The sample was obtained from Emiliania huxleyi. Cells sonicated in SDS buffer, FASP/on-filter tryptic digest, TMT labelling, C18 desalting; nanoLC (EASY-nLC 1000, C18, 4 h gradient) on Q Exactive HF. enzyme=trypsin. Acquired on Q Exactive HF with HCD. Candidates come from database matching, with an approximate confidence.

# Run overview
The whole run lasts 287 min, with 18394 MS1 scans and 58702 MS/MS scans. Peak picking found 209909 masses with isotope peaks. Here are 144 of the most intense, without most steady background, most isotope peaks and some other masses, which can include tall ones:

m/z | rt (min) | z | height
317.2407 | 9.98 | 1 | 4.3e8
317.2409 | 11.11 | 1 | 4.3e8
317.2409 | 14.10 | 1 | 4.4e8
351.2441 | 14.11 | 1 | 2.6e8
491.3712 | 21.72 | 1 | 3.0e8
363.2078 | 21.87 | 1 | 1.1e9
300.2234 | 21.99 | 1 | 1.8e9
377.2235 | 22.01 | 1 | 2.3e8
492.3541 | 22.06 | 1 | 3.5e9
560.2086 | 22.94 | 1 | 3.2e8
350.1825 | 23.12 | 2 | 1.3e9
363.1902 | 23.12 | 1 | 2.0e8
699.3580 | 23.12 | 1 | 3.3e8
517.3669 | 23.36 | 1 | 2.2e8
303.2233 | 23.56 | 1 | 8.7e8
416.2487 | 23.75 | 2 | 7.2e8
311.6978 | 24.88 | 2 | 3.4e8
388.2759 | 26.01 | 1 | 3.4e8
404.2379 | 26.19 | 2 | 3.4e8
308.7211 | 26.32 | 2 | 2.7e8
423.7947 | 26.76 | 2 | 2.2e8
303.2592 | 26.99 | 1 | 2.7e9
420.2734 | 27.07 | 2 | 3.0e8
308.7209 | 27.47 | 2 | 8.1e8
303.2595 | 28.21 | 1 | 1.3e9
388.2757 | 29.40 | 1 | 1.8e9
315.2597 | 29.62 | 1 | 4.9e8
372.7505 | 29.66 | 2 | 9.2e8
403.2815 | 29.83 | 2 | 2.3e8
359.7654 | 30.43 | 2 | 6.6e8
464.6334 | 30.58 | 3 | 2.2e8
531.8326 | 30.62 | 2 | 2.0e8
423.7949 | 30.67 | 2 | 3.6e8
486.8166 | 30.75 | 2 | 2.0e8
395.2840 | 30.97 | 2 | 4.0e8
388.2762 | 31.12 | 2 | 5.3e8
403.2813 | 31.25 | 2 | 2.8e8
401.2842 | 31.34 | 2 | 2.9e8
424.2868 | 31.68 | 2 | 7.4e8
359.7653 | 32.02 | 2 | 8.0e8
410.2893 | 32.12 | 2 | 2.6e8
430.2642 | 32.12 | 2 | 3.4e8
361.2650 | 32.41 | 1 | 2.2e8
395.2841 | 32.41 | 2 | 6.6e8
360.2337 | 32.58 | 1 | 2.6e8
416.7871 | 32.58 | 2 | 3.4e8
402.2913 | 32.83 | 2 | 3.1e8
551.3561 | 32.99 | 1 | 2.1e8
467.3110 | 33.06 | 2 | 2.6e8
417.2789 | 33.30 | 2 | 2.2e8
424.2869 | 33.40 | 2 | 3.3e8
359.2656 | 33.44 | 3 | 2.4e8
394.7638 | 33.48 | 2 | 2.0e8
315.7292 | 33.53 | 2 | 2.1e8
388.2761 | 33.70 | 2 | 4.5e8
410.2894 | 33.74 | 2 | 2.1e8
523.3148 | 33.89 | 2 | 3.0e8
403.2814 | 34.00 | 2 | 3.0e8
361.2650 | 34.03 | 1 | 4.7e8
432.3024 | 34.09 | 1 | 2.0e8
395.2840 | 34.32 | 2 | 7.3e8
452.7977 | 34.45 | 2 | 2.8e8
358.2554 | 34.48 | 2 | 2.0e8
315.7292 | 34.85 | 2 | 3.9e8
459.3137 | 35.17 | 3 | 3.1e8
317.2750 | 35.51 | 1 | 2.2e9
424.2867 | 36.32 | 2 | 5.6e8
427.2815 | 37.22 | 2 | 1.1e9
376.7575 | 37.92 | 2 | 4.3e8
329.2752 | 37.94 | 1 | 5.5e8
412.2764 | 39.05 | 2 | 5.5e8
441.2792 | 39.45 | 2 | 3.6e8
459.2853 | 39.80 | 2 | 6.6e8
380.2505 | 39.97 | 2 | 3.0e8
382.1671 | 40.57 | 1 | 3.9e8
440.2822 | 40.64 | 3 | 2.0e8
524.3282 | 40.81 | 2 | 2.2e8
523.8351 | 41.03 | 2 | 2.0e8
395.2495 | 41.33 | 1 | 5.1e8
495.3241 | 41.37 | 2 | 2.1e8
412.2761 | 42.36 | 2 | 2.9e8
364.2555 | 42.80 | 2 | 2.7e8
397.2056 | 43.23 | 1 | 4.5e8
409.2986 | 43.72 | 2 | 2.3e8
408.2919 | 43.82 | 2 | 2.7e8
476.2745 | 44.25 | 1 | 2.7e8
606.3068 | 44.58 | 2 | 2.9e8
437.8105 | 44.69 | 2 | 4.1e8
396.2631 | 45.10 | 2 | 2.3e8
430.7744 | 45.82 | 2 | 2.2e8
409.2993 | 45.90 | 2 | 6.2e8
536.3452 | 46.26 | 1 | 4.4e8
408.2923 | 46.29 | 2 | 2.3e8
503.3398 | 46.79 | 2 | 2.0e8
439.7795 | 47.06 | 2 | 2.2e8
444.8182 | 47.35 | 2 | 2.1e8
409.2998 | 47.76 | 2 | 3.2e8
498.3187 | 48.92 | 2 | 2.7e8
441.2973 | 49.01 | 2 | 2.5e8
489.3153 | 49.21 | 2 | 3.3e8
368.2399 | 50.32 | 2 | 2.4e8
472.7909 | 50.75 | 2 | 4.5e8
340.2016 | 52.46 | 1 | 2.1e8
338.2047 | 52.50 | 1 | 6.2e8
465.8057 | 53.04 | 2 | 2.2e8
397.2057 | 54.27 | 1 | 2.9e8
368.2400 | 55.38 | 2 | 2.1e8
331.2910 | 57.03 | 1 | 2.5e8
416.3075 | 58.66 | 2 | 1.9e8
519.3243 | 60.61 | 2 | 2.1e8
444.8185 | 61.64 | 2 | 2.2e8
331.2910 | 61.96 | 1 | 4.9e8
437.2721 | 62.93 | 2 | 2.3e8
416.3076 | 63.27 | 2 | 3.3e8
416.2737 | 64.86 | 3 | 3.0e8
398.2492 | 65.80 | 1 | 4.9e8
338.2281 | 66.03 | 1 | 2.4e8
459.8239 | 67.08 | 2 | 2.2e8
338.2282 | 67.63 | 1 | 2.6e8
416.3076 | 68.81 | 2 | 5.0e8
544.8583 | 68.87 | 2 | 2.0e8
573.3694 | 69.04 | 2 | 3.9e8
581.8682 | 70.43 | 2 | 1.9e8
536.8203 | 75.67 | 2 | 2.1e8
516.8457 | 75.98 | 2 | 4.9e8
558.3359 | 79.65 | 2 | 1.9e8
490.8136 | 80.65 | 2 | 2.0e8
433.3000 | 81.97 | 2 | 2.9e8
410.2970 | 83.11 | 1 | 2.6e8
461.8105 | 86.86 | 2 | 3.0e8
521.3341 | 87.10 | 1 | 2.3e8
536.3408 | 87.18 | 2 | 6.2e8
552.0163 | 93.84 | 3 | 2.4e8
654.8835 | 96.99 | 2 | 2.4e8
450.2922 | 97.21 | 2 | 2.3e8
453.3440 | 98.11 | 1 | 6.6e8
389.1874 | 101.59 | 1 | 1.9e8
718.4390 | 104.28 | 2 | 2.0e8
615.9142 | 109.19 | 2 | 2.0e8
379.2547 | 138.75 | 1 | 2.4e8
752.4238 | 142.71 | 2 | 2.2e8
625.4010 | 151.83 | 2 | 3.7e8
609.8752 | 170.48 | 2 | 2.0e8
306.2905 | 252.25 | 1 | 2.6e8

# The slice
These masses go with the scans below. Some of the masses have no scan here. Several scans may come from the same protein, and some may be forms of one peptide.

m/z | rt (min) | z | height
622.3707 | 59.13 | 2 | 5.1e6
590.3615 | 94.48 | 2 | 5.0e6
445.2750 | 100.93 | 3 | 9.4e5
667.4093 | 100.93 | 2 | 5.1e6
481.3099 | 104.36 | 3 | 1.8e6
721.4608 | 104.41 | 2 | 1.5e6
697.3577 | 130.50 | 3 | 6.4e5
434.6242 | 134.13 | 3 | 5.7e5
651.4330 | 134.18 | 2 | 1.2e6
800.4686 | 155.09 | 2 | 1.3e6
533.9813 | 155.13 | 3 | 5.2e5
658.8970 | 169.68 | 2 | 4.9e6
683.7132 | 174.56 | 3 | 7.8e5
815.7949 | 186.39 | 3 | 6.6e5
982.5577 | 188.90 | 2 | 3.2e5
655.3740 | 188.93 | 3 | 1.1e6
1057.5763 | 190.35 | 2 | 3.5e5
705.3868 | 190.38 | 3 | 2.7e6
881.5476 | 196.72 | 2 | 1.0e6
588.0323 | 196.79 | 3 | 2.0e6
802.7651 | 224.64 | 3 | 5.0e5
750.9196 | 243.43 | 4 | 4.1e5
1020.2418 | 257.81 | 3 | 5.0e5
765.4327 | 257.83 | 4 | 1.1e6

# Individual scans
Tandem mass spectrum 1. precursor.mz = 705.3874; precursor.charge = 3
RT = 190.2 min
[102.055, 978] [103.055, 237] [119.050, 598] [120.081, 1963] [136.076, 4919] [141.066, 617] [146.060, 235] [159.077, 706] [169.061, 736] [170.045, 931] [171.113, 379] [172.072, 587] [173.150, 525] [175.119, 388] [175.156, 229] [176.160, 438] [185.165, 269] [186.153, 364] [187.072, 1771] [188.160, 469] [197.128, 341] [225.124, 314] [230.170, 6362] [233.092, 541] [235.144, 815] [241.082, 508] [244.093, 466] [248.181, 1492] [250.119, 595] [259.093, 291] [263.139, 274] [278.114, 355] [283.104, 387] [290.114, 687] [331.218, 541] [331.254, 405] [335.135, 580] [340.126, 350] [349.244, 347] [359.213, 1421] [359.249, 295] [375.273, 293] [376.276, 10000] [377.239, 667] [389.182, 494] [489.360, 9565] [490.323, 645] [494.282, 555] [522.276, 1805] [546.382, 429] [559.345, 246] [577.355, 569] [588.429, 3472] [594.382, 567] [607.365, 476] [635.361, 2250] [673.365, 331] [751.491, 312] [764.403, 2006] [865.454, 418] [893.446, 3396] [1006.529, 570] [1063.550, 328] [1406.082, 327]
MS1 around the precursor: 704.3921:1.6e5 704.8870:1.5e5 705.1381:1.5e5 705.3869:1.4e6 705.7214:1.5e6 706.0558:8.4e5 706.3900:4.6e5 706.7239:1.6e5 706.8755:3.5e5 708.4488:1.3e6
Candidate peptides: {"(+229.16)-EYLEELGEGNYVIK(+229.16)": 0.99}
Fragment matches: 376.276 y1; 489.360 y2; 588.429 y3; 751.491 y4; 359.213 b1; 522.276 b2; 635.361 b3; 764.403 b4; 893.446 b5; 1006.529 b6; 1063.550 b7; 359.249 y1-NH3; 331.218 a1; 494.282 a2; 607.365 a3; 865.454 a5; 159.077 int GE-CO; 169.061 int GE-H2O; 171.113 int LG; 172.072 int GN; 187.072 int GE; 235.144 int YV-CO; 241.082 int EE-H2O; 244.093 int GEG; 250.119 int NY-CO; 259.093 int EE; 263.139 int YV; 278.114 int NY; 335.135 int GNY; 102.055 imm. E; 136.076 imm. Y; 230.170 cleaved tag

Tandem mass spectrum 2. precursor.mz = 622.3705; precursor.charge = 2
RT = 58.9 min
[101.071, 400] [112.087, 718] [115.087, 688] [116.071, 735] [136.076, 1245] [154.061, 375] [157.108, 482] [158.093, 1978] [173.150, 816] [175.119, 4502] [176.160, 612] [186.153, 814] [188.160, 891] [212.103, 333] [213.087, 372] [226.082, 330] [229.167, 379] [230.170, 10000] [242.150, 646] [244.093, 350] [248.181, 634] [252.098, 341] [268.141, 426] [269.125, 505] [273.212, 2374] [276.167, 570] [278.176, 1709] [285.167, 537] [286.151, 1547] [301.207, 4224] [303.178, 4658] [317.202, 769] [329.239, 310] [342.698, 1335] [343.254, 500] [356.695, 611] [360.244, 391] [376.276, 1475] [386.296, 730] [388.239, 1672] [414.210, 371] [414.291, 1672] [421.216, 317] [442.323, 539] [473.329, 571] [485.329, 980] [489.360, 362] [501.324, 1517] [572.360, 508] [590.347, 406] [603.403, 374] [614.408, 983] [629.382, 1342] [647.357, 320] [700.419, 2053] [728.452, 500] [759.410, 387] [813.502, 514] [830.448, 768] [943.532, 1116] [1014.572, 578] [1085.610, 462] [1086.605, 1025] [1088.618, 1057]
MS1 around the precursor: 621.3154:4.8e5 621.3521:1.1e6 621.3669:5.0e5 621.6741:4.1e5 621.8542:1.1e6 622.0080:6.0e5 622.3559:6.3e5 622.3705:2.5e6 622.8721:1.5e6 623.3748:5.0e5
Candidate peptides: {"(+229.16)-ALASGALQGAR": 0.99}
Fragment matches: 175.119 y1; 303.178 y3; 759.410 y8; 830.448 y9; 943.532 y10; 301.207 b1; 414.291 b2; 485.329 b3; 572.360 b4; 629.382 b5; 700.419 b6; 813.502 b7; 157.108 y1-H2O; 158.093 y1-NH3; 285.167 y3-H2O; 286.151 y3-NH3; 414.210 y4-NH3; 273.212 a1; 386.296 a2; 242.150 int LQ; 101.071 imm. Q; 112.087 imm. R-NH3; 230.170 cleaved tag

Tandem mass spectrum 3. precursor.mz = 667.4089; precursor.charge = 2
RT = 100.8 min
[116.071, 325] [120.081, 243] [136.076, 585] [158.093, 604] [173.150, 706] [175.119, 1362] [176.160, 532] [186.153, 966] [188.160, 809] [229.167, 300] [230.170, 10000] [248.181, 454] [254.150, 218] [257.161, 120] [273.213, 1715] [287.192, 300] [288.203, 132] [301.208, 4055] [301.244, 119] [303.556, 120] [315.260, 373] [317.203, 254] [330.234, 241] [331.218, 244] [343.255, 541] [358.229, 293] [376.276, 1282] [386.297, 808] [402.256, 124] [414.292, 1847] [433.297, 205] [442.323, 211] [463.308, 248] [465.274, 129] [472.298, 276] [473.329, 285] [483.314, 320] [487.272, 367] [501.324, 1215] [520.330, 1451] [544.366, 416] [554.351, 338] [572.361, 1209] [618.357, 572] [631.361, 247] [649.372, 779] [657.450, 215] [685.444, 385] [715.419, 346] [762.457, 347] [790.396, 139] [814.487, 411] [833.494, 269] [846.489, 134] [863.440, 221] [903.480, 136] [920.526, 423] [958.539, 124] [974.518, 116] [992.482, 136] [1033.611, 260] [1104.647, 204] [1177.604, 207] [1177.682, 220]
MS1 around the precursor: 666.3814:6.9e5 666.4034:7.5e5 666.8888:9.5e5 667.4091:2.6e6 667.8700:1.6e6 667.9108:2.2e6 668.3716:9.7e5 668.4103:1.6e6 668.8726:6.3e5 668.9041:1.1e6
Candidate peptides: {"(+229.16)-ALSAIEGSK(+229.16)": 0.99}
Fragment matches: 376.276 y1; 463.308 y2; 520.330 y3; 649.372 y4; 762.457 y5; 833.494 y6; 920.526 y7; 1033.611 y8; 301.208 b1; 414.292 b2; 501.324 b3; 572.361 b4; 685.444 b5; 814.487 b6; 958.539 b8; 631.361 y4-H2O; 483.314 b3-H2O; 554.351 b4-H2O; 273.213 a1; 386.297 a2; 473.329 a3; 544.366 a4; 657.450 a5; 230.170 cleaved tag
Likely co-fragmented peptide: (+229.16)-LEC(+57.02)ASLASVR, 2+, precursor 667.87. Ions: 175.119 y1; 472.298 b2; 790.396 b5; 863.440 y8; 903.480 b6; 974.518 b7; 992.482 y9

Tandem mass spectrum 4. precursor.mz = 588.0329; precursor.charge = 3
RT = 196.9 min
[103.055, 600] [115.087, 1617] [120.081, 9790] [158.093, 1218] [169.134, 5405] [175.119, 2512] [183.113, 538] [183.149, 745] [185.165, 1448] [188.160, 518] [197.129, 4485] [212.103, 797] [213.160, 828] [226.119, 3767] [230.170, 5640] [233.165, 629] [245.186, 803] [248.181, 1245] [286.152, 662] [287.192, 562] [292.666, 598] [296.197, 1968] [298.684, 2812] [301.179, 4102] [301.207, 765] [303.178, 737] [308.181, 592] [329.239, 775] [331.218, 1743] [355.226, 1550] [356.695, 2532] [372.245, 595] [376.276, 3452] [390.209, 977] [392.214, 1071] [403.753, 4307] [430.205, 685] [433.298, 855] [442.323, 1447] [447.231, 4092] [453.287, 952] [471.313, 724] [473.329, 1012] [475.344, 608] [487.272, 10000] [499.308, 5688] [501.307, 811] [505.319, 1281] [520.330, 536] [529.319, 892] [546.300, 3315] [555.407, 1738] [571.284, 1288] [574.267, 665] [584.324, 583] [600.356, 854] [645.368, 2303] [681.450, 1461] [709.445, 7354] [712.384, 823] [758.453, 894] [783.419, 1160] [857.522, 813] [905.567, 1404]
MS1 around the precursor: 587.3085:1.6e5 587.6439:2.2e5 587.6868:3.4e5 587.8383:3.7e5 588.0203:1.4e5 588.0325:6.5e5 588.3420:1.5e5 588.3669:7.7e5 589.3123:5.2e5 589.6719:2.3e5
Candidate peptides: {"(+229.16)-TPAPLPVVLVVGSGAR": 0.99}
Fragment matches: 175.119 y1; 303.178 y3; 390.209 y4; 447.231 y5; 546.300 y6; 645.368 y7; 758.453 y8; 857.522 y9; 331.218 b1; 499.308 b3; 709.445 b5; 905.567 b7; 158.093 y1-NH3; 286.152 y3-NH3; 430.205 y5-NH3; 471.313 a3; 681.450 a5; 296.197 int PVV; 230.170 cleaved tag

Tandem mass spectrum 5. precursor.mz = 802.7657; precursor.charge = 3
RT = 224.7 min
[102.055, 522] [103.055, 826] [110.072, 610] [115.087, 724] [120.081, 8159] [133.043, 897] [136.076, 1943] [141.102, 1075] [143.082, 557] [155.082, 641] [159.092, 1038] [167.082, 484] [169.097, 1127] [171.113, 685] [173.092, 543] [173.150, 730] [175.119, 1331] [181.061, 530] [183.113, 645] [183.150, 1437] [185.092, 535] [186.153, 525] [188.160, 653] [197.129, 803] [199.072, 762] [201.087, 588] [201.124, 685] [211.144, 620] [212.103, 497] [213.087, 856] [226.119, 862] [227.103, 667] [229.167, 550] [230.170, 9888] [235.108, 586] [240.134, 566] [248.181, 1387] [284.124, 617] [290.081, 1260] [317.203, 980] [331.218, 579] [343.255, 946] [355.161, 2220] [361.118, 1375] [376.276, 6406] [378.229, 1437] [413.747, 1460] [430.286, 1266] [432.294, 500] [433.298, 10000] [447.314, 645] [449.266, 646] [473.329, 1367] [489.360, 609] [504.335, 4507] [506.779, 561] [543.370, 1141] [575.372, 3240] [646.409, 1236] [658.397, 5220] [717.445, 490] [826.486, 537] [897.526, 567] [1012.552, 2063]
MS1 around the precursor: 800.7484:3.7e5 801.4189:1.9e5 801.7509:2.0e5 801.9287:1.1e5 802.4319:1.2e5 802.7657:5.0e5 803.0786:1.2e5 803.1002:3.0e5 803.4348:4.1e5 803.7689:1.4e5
Candidate peptides: {"(+229.16)-SLLDPAADFLGAC(+57.02)EAAAAGK(+229.16)": 0.99}
Fragment matches: 376.276 y1; 433.298 y2; 504.335 y3; 575.372 y4; 646.409 y5; 717.445 y6; 317.203 b1; 430.286 b2; 543.370 b3; 658.397 b4; 826.486 b6; 897.526 b7; 1012.552 b8; 115.087 int AA-CO; 141.102 int PA-CO; 143.082 int AA; 169.097 int PA; 171.113 int LG; 173.092 int EA-CO; 185.092 int DP-CO; 201.087 int EA; 213.087 int DP; 240.134 int PAA; 284.124 int DPA; 290.081 int C(+57.02)E; 355.161 int DPAA; 361.118 int AC(+57.02)E; 102.055 imm. E; 120.081 imm. F; 133.043 imm. C(cam); 230.170 cleaved tag

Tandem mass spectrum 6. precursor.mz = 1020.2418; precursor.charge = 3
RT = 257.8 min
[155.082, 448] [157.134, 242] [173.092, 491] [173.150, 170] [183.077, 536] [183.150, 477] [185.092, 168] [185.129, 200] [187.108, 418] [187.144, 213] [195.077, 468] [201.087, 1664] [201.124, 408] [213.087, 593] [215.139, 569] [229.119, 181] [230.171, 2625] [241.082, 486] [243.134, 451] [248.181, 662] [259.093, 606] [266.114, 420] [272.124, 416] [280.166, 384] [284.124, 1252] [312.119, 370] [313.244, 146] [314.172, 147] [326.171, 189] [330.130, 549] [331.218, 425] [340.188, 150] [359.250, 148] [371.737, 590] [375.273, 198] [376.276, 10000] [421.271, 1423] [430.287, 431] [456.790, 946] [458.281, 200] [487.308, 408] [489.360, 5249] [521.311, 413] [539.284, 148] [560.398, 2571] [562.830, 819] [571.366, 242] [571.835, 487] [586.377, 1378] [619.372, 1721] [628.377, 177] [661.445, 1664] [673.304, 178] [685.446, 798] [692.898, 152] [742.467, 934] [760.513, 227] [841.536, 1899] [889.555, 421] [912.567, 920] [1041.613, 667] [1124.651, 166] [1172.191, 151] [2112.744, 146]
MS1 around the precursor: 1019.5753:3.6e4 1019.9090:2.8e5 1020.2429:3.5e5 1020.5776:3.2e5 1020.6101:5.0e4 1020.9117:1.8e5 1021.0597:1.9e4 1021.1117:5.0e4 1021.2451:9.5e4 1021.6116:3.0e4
Candidate peptides: {"(+229.16)-TVGVVGVAETLEEAEALAEAEVTAIK(+229.16) picked at isotope +1": 0.99}
Fragment matches: 376.276 y1; 489.360 y2; 560.398 y3; 661.445 y4; 760.513 y5; 889.555 y6; 331.218 b1; 430.287 b2; 487.308 b3; 586.377 b4; 685.446 b5; 742.467 b6; 841.536 b7; 912.567 b8; 1041.613 b9; 359.250 y1-NH3; 571.835 y9-H2O²⁺; 628.377 y10-H2O²⁺; 1124.651 b10-H2O; 155.082 int TA-H2O; 157.134 int AL-CO; 173.092 int TA; 183.077 int AE-H2O; 185.129 int AL; 187.144 int TL-CO; 201.087 int AE; 201.124 int VT; 215.139 int TL; 229.119 int EV; 241.082 int EE-H2O; 243.134 int LE; 259.093 int EE; 272.124 int AEA; 312.119 int EEA-H2O; 314.172 int EAL; 330.130 int EEA; 230.171 cleaved tag

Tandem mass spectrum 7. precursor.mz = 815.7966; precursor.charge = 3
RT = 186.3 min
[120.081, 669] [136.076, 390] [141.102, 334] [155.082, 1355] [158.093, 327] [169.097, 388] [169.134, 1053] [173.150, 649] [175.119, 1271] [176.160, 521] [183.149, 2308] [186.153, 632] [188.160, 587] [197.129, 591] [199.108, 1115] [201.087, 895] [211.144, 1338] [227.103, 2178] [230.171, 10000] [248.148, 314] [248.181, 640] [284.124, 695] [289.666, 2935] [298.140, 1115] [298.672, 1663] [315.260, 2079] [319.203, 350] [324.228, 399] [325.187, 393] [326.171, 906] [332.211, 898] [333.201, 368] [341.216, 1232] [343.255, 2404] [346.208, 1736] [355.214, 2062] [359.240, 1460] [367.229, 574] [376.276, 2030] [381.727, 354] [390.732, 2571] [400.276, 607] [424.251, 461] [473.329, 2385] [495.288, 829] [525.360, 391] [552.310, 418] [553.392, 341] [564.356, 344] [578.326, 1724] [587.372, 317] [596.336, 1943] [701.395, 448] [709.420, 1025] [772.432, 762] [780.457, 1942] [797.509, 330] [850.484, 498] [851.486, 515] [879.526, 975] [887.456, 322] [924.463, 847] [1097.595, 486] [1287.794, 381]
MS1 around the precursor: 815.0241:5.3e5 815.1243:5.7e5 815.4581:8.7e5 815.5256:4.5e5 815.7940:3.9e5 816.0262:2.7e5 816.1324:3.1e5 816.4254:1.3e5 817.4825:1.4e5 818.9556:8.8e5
Candidate peptides: {"(+229.16)-HGATLAVIGPEAPLDAGVADALR picked at isotope +2": 0.99}
Fragment matches: 175.119 y1; 359.240 y3; 701.395 y7; 772.432 y8; 887.456 y9; 1097.595 y11; 367.229 b1; 424.251 b2; 495.288 b3; 248.148 b3²⁺; 596.336 b4; 298.672 b4²⁺; 709.420 b5; 355.214 b5²⁺; 780.457 b6; 390.732 b6²⁺; 879.526 b7; 158.093 y1-NH3; 578.326 b4-H2O; 289.666 b4-H2O²⁺; 346.208 b5-H2O²⁺; 381.727 b6-H2O²⁺; 284.124 int GPE; 298.140 int PEA; 326.171 int PLD; 341.216 int AVIG; 230.171 cleaved tag

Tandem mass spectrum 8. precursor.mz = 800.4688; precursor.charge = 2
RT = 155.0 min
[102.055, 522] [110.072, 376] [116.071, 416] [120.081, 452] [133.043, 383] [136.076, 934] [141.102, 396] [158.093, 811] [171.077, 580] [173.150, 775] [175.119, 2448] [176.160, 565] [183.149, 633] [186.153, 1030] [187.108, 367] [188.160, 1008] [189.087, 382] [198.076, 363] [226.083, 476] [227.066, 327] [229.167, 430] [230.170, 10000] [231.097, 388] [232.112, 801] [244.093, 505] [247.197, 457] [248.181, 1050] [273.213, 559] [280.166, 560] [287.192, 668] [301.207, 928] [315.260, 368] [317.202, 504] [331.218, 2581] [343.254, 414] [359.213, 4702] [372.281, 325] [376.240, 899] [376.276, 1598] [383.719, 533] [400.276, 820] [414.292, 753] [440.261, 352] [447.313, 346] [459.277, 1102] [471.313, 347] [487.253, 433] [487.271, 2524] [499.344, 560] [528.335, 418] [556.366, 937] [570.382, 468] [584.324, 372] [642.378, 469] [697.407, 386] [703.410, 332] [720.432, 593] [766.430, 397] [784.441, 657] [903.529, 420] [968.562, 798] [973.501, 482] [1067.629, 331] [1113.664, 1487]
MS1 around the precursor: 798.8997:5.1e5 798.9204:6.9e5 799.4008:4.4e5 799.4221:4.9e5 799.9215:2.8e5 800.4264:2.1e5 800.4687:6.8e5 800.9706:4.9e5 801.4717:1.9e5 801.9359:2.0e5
Candidate peptides: {"(+229.16)-EQPISIAVLGSTR": 0.99}
Fragment matches: 175.119 y1; 703.410 y7; 903.529 y9; 1113.664 y11; 359.213 b1; 487.271 b2; 584.324 b3; 697.407 b4; 784.441 b5; 968.562 b7; 1067.629 b8; 158.093 y1-NH3; 766.430 b5-H2O; 331.218 a1; 459.277 a2; 102.055 imm. E; 230.170 cleaved tag

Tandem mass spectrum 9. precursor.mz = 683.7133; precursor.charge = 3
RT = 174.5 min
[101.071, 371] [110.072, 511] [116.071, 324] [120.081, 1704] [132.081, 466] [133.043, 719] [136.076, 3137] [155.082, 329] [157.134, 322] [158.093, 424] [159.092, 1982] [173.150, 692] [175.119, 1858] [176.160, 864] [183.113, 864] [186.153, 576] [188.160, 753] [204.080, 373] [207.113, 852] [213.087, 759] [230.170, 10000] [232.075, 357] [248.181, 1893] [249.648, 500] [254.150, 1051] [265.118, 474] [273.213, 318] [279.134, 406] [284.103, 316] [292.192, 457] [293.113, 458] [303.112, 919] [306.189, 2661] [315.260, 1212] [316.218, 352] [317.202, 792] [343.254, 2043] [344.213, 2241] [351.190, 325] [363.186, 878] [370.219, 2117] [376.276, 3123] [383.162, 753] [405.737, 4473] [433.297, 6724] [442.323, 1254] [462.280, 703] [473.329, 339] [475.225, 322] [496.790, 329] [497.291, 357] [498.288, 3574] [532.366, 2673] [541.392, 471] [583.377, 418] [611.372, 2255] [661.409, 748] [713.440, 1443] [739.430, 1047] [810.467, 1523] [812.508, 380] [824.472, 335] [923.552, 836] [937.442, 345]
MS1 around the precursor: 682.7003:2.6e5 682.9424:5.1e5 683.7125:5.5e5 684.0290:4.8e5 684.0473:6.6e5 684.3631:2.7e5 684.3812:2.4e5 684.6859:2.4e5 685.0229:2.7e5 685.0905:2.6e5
Candidate peptides: {"(+229.16)-NPGIQALC(+57.02)AAYEVGK(+229.16)": 0.99}
Fragment matches: 376.276 y1; 433.297 y2; 532.366 y3; 661.409 y4; 824.472 y5; 344.213 b1; 498.288 b3; 611.372 b4; 739.430 b5; 810.467 b6; 923.552 b7; 316.218 a1; 583.377 a4; 303.112 int C(+57.02)AA; 101.071 imm. Q; 133.043 imm. C(cam); 136.076 imm. Y; 230.170 cleaved tag

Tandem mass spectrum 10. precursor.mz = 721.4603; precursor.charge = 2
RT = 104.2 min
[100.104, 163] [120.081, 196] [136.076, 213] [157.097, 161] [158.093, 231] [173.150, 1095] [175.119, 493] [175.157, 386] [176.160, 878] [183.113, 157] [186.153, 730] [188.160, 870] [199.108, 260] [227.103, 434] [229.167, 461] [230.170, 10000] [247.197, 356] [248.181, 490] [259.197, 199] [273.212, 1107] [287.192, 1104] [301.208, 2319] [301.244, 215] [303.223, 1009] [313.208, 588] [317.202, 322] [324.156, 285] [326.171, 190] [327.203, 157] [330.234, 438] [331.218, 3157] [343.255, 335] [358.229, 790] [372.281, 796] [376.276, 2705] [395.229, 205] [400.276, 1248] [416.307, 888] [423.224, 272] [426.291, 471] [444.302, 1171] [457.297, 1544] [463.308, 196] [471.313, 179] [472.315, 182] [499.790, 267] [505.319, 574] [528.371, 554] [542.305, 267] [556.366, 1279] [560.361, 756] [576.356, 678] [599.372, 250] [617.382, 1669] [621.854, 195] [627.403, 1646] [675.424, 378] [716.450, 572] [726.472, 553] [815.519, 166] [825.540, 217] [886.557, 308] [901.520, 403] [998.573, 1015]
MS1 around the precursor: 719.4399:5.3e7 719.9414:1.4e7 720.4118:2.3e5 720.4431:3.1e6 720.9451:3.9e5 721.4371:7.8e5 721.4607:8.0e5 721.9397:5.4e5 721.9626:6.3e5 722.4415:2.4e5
Candidate peptides: {"(+229.16)-AVGVAVVGPSK(+229.16)": 0.99}
Fragment matches: 376.276 y1; 463.308 y2; 560.361 y3; 617.382 y4; 716.450 y5; 815.519 y6; 886.557 y7; 301.208 b1; 400.276 b2; 457.297 b3; 556.366 b4; 627.403 b5; 726.472 b6; 825.540 b7; 599.372 y4-H2O; 273.212 a1; 372.281 a2; 528.371 a4; 327.203 int VGVA; 230.170 cleaved tag
Likely co-fragmented peptide: (+229.16)-TLPPEVAEK(+229.16), 2+, precursor 721.44. Ions: 444.302 b2; 505.319 y2; 576.356 y3; 675.424 y4; 901.520 y6; 998.573 y7

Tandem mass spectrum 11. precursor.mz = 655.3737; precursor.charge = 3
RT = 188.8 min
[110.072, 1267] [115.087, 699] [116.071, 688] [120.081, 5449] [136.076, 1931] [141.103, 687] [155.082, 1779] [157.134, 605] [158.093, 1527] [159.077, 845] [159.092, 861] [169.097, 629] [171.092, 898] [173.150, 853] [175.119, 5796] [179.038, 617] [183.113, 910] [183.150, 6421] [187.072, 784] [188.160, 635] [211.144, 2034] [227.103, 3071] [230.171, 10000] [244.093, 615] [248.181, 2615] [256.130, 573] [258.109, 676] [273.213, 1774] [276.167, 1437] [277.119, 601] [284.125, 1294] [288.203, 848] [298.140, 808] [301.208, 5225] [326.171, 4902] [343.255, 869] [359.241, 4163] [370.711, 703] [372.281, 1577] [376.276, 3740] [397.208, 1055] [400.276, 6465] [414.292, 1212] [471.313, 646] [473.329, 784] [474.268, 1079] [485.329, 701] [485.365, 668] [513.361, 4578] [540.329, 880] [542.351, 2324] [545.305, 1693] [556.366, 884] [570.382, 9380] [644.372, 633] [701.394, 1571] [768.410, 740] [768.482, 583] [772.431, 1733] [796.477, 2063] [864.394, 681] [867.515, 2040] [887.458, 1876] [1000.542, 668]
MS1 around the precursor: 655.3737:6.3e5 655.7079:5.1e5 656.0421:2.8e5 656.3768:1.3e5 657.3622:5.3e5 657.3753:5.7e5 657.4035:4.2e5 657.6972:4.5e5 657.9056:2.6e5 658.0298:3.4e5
Candidate peptides: {"(+229.16)-AVIGPEAPLDAGVADALR": 0.99}
Fragment matches: 175.119 y1; 288.203 y2; 359.241 y3; 474.268 y4; 545.305 y5; 644.372 y6; 701.394 y7; 772.431 y8; 887.458 y9; 1000.542 y10; 301.208 b1; 400.276 b2; 513.361 b3; 570.382 b4; 796.477 b6; 867.515 b7; 158.093 y1-NH3; 273.213 a1; 372.281 a2; 485.365 a3; 768.482 a6; 141.103 int AP-CO; 155.082 int GP; 159.077 int DA-CO; 169.097 int AP; 183.150 int PL-CO; 187.072 int DA; 211.144 int PL; 227.103 int PE; 244.093 int DAG; 258.109 int ADA; 284.125 int GPE; 298.140 int PEA; 326.171 int PLD; 397.208 int IGPE; 230.171 cleaved tag

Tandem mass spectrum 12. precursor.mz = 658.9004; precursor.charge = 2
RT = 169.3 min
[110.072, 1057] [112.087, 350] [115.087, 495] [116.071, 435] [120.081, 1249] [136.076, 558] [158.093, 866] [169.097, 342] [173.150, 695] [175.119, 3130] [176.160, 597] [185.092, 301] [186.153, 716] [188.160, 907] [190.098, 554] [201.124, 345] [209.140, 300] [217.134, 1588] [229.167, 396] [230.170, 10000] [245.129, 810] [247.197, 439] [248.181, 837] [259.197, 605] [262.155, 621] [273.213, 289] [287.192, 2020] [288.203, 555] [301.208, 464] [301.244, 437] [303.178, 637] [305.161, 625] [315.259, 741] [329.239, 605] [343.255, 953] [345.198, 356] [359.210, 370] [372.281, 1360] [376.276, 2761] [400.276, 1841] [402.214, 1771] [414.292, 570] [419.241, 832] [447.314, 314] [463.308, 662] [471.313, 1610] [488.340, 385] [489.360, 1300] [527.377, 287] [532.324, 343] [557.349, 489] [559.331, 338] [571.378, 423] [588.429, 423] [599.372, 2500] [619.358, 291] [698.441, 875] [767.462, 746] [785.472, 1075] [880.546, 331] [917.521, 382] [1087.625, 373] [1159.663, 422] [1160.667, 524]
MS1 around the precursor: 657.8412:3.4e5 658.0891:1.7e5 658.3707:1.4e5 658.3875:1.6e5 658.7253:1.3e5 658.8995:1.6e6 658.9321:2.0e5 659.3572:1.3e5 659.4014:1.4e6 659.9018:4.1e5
Candidate peptides: {"(+229.16)-GLAQVSLPFR": 0.99}
Fragment matches: 175.119 y1; 419.241 y3; 532.324 y4; 619.358 y5; 917.521 y8; 287.192 b1; 400.276 b2; 471.313 b3; 599.372 b4; 698.441 b5; 785.472 b6; 158.093 y1-NH3; 305.161 y2-NH3; 402.214 y3-NH3; 767.462 b6-H2O; 880.546 b7-H2O; 259.197 a1; 372.281 a2; 571.378 a4; 112.087 imm. R-NH3; 120.081 imm. F; 230.170 cleaved tag

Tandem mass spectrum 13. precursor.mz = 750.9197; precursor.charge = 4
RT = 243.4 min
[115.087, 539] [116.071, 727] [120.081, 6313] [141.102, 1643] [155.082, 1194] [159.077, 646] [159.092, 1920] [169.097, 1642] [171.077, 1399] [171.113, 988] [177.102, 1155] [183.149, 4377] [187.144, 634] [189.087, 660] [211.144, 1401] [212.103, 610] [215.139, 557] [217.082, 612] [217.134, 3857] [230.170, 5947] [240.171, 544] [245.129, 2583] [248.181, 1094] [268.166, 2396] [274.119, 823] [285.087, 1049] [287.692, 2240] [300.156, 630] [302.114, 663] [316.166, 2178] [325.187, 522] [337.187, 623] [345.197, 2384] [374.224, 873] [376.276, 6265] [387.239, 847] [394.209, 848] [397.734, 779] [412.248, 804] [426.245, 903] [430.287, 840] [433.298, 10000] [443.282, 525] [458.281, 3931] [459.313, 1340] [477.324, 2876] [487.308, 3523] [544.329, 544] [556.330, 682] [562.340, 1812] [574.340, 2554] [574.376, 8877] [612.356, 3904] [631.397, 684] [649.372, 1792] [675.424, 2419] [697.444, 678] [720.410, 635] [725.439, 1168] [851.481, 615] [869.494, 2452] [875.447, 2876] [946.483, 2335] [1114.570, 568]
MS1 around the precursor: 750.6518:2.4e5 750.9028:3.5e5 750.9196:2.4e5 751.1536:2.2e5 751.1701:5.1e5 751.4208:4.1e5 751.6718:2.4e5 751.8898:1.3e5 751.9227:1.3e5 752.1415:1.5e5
Candidate peptides: {"(+229.16)-SGLSWDAPAPFAAGATLADALLTPTK(+229.16)": 0.90}
Fragment matches: 376.276 y1; 477.324 y2; 574.376 y3; 287.692 y3²⁺; 675.424 y4; 544.329 y8²⁺; 374.224 b2; 487.308 b3; 574.340 b4; 875.447 b6; 946.483 b7; 1114.570 b9; 556.330 b4-H2O; 459.313 a3; 300.156 int LAD; 316.166 int APF; 337.187 int APAP; 120.081 imm. F; 159.092 imm. W; 230.170 cleaved tag

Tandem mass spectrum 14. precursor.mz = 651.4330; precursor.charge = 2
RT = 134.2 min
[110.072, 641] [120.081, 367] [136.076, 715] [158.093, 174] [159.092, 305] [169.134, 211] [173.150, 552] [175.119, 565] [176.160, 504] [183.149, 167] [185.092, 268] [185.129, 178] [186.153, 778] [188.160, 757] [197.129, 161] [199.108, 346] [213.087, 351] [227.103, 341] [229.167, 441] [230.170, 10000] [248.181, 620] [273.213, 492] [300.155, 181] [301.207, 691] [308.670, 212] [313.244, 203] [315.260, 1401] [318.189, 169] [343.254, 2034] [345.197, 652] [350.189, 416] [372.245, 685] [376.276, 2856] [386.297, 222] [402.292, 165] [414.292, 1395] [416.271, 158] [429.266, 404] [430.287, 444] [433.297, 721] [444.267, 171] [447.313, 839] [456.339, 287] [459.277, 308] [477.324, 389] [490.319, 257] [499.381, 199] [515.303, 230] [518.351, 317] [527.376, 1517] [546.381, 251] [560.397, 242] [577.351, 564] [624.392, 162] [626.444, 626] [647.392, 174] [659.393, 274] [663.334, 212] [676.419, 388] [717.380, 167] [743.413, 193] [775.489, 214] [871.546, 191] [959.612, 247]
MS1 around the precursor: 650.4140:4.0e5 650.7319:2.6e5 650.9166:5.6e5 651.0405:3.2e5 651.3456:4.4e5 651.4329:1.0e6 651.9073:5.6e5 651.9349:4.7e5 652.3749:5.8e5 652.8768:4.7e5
Candidate peptides: {"(+229.16)-IALVVSNK(+229.16)": 0.99}
Fragment matches: 376.276 y1; 490.319 y2; 577.351 y3; 676.419 y4; 775.489 y5; 959.612 y7; 343.254 b1; 414.292 b2; 527.376 b3; 626.444 b4; 659.393 y4-NH3; 871.546 y6-NH3; 315.260 a1; 386.297 a2; 499.381 a3; 230.170 cleaved tag

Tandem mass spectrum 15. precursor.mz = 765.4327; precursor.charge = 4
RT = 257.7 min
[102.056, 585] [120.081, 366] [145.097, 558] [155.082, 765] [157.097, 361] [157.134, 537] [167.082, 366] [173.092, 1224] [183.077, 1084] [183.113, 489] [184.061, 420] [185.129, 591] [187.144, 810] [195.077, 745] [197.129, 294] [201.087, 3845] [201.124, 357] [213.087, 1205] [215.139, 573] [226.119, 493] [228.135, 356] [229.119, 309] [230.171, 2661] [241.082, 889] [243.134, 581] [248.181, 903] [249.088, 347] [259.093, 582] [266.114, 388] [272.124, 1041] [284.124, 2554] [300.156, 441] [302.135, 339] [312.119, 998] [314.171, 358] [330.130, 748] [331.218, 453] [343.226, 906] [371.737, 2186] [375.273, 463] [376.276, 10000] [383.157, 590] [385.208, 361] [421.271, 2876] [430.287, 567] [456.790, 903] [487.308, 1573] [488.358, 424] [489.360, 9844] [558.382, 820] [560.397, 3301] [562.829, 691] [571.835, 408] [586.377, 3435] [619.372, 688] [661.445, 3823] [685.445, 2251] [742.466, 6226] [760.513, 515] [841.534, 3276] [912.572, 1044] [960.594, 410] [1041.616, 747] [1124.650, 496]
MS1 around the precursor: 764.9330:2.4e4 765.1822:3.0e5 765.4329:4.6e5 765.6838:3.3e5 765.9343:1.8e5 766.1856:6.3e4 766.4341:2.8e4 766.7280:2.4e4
Candidate peptides: {"(+229.16)-TVGVVGVAETLEEAEALAEAEVTAIK(+229.16) picked at isotope +1": 0.99}
Fragment matches: 376.276 y1; 489.360 y2; 560.397 y3; 661.445 y4; 760.513 y5; 960.594 y7; 331.218 b1; 430.287 b2; 487.308 b3; 586.377 b4; 685.445 b5; 742.466 b6; 841.534 b7; 912.572 b8; 1041.616 b9; 571.835 y9-H2O²⁺; 1124.650 b10-H2O; 558.382 a4; 145.097 int TA-CO; 155.082 int TA-H2O; 157.097 int VG; 157.134 int AL-CO; 173.092 int TA; 183.077 int AE-H2O; 183.113 int VT-H2O; 185.129 int AL; 187.144 int TL-CO; 197.129 int TL-H2O; 201.087 int AE; 201.124 int VT; 215.139 int TL; 228.135 int GVA; 229.119 int EV; 241.082 int EE-H2O; 243.134 int LE; 259.093 int EE; 272.124 int AEA; 284.124 int AET-H2O; 300.156 int VAE; 302.135 int AET; 312.119 int EEA-H2O; 314.171 int EAL; 330.130 int EEA; 385.208 int AEAL; 102.056 imm. E; 230.171 cleaved tag

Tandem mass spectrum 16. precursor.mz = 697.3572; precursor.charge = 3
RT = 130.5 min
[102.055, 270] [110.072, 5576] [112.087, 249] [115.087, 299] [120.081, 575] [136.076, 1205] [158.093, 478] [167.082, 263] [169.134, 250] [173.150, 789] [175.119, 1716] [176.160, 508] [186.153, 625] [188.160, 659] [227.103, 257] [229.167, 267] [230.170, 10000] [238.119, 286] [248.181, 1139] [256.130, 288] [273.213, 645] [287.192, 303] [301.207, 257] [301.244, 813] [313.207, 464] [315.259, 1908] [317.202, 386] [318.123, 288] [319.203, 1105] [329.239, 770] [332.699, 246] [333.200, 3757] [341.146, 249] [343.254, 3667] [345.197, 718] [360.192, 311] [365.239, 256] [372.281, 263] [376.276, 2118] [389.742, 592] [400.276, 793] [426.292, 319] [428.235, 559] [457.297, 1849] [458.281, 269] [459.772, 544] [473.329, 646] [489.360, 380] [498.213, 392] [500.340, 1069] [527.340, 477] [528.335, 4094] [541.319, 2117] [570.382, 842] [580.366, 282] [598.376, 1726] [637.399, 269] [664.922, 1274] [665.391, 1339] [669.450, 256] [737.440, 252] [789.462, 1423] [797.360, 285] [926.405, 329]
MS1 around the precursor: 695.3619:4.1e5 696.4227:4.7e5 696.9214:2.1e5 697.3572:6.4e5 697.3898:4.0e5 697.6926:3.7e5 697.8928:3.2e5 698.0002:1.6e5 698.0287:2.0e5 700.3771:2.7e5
Candidate peptides: {"(+229.16)-VAGAHLASIDEAVEYC(+57.02)R": 0.99}
Fragment matches: 175.119 y1; 498.213 y3; 797.360 y6; 926.405 y7; 329.239 b1; 400.276 b2; 457.297 b3; 528.335 b4; 665.391 b5; 333.200 b5²⁺; 389.742 b6²⁺; 158.093 y1-NH3; 318.123 y2-NH3; 459.772 b8-H2O²⁺; 301.244 a1; 372.281 a2; 500.340 a4; 637.399 a5; 102.055 imm. E; 110.072 imm. H; 112.087 imm. R-NH3; 136.076 imm. Y; 230.170 cleaved tag

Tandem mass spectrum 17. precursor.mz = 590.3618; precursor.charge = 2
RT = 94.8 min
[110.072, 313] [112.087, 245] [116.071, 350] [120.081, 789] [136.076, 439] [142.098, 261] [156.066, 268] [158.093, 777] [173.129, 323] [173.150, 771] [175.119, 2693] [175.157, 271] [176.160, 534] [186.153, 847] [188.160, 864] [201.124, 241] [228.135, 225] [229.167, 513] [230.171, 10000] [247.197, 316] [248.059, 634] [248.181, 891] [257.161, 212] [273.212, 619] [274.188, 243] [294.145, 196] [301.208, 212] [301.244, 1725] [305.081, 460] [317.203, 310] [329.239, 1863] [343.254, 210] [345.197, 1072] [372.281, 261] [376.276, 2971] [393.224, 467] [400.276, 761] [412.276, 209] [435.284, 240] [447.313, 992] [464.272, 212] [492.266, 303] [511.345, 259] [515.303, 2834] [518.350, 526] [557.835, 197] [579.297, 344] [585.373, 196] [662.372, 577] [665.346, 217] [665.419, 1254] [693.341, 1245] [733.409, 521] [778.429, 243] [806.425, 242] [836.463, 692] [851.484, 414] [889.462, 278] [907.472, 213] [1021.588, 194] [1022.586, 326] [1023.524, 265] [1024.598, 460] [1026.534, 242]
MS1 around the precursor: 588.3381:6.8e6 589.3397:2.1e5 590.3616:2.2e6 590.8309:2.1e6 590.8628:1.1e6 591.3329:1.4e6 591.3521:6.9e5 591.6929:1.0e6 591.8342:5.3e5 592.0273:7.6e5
Candidate peptides: {"(+229.16)-VADFAAK(+229.16)": 0.85, "something unlisted": 0.15}
Fragment matches: 376.276 y1; 447.313 y2; 518.350 y3; 665.419 y4; 851.484 y6; 329.239 b1; 400.276 b2; 515.303 b3; 662.372 b4; 733.409 b5; 301.244 a1; 372.281 a2; 120.081 imm. F; 230.171 cleaved tag
Likely co-fragmented peptide: (+229.16)-DFSNLTVR, 2+, precursor 590.83. Ions: 175.119 y1; 274.188 y2; 492.266 b2; 579.297 b3; 693.341 b4; 806.425 b5; 836.463 y7; 907.472 b6

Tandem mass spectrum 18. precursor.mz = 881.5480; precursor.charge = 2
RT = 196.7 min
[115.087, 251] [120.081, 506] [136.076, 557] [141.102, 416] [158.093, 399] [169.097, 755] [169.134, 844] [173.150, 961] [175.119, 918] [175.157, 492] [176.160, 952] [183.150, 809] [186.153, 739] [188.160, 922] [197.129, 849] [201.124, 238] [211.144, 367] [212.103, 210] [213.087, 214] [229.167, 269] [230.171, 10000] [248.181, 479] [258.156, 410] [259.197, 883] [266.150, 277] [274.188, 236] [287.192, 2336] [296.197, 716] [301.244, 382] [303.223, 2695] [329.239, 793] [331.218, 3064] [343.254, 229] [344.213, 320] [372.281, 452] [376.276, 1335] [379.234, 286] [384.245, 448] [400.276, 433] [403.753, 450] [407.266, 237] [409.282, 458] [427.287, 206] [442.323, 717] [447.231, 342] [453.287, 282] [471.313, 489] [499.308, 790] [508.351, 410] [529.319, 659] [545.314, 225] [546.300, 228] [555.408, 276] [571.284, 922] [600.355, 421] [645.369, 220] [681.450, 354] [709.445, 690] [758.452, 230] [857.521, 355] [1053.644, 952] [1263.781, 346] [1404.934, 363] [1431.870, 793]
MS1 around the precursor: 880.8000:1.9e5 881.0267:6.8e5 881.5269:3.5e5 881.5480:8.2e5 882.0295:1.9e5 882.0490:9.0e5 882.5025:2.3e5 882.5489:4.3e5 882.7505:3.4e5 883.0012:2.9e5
The same neutral mass as scan 4, at another charge and at about the same time. Recurring here: scan 4's b3, b5, y1, y5, y6, y7, y8 and y9.
Candidate peptides: {"(+229.16)-TPAPLPVVLVVGSGAR": 0.99}
Fragment matches: 175.119 y1; 447.231 y5; 546.300 y6; 645.369 y7; 758.452 y8; 857.521 y9; 1053.644 y11; 1263.781 y13; 1431.870 y15; 331.218 b1; 499.308 b3; 709.445 b5; 158.093 y1-NH3; 303.223 a1; 400.276 a2; 471.313 a3; 681.450 a5; 266.150 int PAP; 296.197 int PVV; 379.234 int PAPL; 407.266 int PLPV; 409.282 int LPVV; 508.351 int PVVLV; 230.171 cleaved tag

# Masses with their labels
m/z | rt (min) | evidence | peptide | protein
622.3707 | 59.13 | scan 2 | (+229.16)-ALASGALQGAR | Phosphoribosylformylglycinamidine cyclo-ligase (A0A7S3SP03)
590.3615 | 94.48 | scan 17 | (+229.16)-VADFAAK(+229.16) | Phosphoribosylformylglycinamidine cyclo-ligase (A0A7S3SP03)
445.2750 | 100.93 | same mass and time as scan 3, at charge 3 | (+229.16)-ALSAIEGSK(+229.16) | Phosphoribosylformylglycinamidine cyclo-ligase (A0A7S3SP03)
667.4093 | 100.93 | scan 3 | (+229.16)-ALSAIEGSK(+229.16) | Phosphoribosylformylglycinamidine cyclo-ligase (A0A7S3SP03)
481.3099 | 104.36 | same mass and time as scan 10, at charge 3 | (+229.16)-AVGVAVVGPSK(+229.16) | Phosphoribosylformylglycinamidine cyclo-ligase (A0A7S3SP03)
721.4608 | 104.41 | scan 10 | (+229.16)-AVGVAVVGPSK(+229.16) | Phosphoribosylformylglycinamidine cyclo-ligase (A0A7S3SP03)
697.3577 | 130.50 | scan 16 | (+229.16)-VAGAHLASIDEAVEYC(+57.02)R | Phosphoribosylformylglycinamidine cyclo-ligase (A0A7S3SP03)
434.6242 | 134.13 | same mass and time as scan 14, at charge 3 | (+229.16)-IALVVSNK(+229.16) | Phosphoribosylformylglycinamidine cyclo-ligase (A0A7S3SP03)
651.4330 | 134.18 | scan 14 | (+229.16)-IALVVSNK(+229.16) | Phosphoribosylformylglycinamidine cyclo-ligase (A0A7S3SP03)
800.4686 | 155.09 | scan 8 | (+229.16)-EQPISIAVLGSTR | Phosphoribosylformylglycinamidine cyclo-ligase (A0A7S3SP03)
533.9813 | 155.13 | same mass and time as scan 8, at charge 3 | (+229.16)-EQPISIAVLGSTR | Phosphoribosylformylglycinamidine cyclo-ligase (A0A7S3SP03)
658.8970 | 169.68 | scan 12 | (+229.16)-GLAQVSLPFR | Phosphoribosylformylglycinamidine cyclo-ligase (A0A7S3SP03)
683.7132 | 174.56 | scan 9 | (+229.16)-NPGIQALC(+57.02)AAYEVGK(+229.16) | Phosphoribosylformylglycinamidine cyclo-ligase (A0A7S3SP03)
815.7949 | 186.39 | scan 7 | (+229.16)-HGATLAVIGPEAPLDAGVADALR picked at isotope +2 | Phosphoribosylformylglycinamidine cyclo-ligase (A0A7S3SP03)
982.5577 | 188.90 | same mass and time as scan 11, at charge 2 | (+229.16)-AVIGPEAPLDAGVADALR | Phosphoribosylformylglycinamidine cyclo-ligase (A0A7S3SP03)
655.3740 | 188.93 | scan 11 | (+229.16)-AVIGPEAPLDAGVADALR | Phosphoribosylformylglycinamidine cyclo-ligase (A0A7S3SP03)
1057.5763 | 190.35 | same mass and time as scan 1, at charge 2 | (+229.16)-EYLEELGEGNYVIK(+229.16) | Phosphoribosylformylglycinamidine cyclo-ligase (A0A7S3SP03)
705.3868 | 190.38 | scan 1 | (+229.16)-EYLEELGEGNYVIK(+229.16) | Phosphoribosylformylglycinamidine cyclo-ligase (A0A7S3SP03)
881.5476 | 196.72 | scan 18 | (+229.16)-TPAPLPVVLVVGSGAR | Phosphoribosylformylglycinamidine cyclo-ligase (A0A7S3SP03)
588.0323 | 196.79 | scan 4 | (+229.16)-TPAPLPVVLVVGSGAR | Phosphoribosylformylglycinamidine cyclo-ligase (A0A7S3SP03)
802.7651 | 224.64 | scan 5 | (+229.16)-SLLDPAADFLGAC(+57.02)EAAAAGK(+229.16) | Phosphoribosylformylglycinamidine cyclo-ligase (A0A7S3SP03)
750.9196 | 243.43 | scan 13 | (+229.16)-SGLSWDAPAPFAAGATLADALLTPTK(+229.16) | Phosphoribosylformylglycinamidine cyclo-ligase (A0A7S3SP03)
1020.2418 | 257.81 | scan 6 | (+229.16)-TVGVVGVAETLEEAEALAEAEVTAIK(+229.16) picked at isotope +1 | Phosphoribosylformylglycinamidine cyclo-ligase (A0A7S3SP03)
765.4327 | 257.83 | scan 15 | (+229.16)-TVGVVGVAETLEEAEALAEAEVTAIK(+229.16) picked at isotope +1 | Phosphoribosylformylglycinamidine cyclo-ligase (A0A7S3SP03)

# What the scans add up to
- Scans 1, 2, 3, 4, 5, 6, 7, 8, 9, 10, 11, 12, 13, 14, 15, 16, 17 and 18: 16 peptides of Phosphoribosylformylglycinamidine cyclo-ligase (EHUX00137_LOCUS24200, A0A7S3SP03). These scans cover residues 11-26, 53-67, 74-123, 152-165, 177-193, 319-348, 404-429, 461-473, 483-501 and 876-901 of its 1029 residues.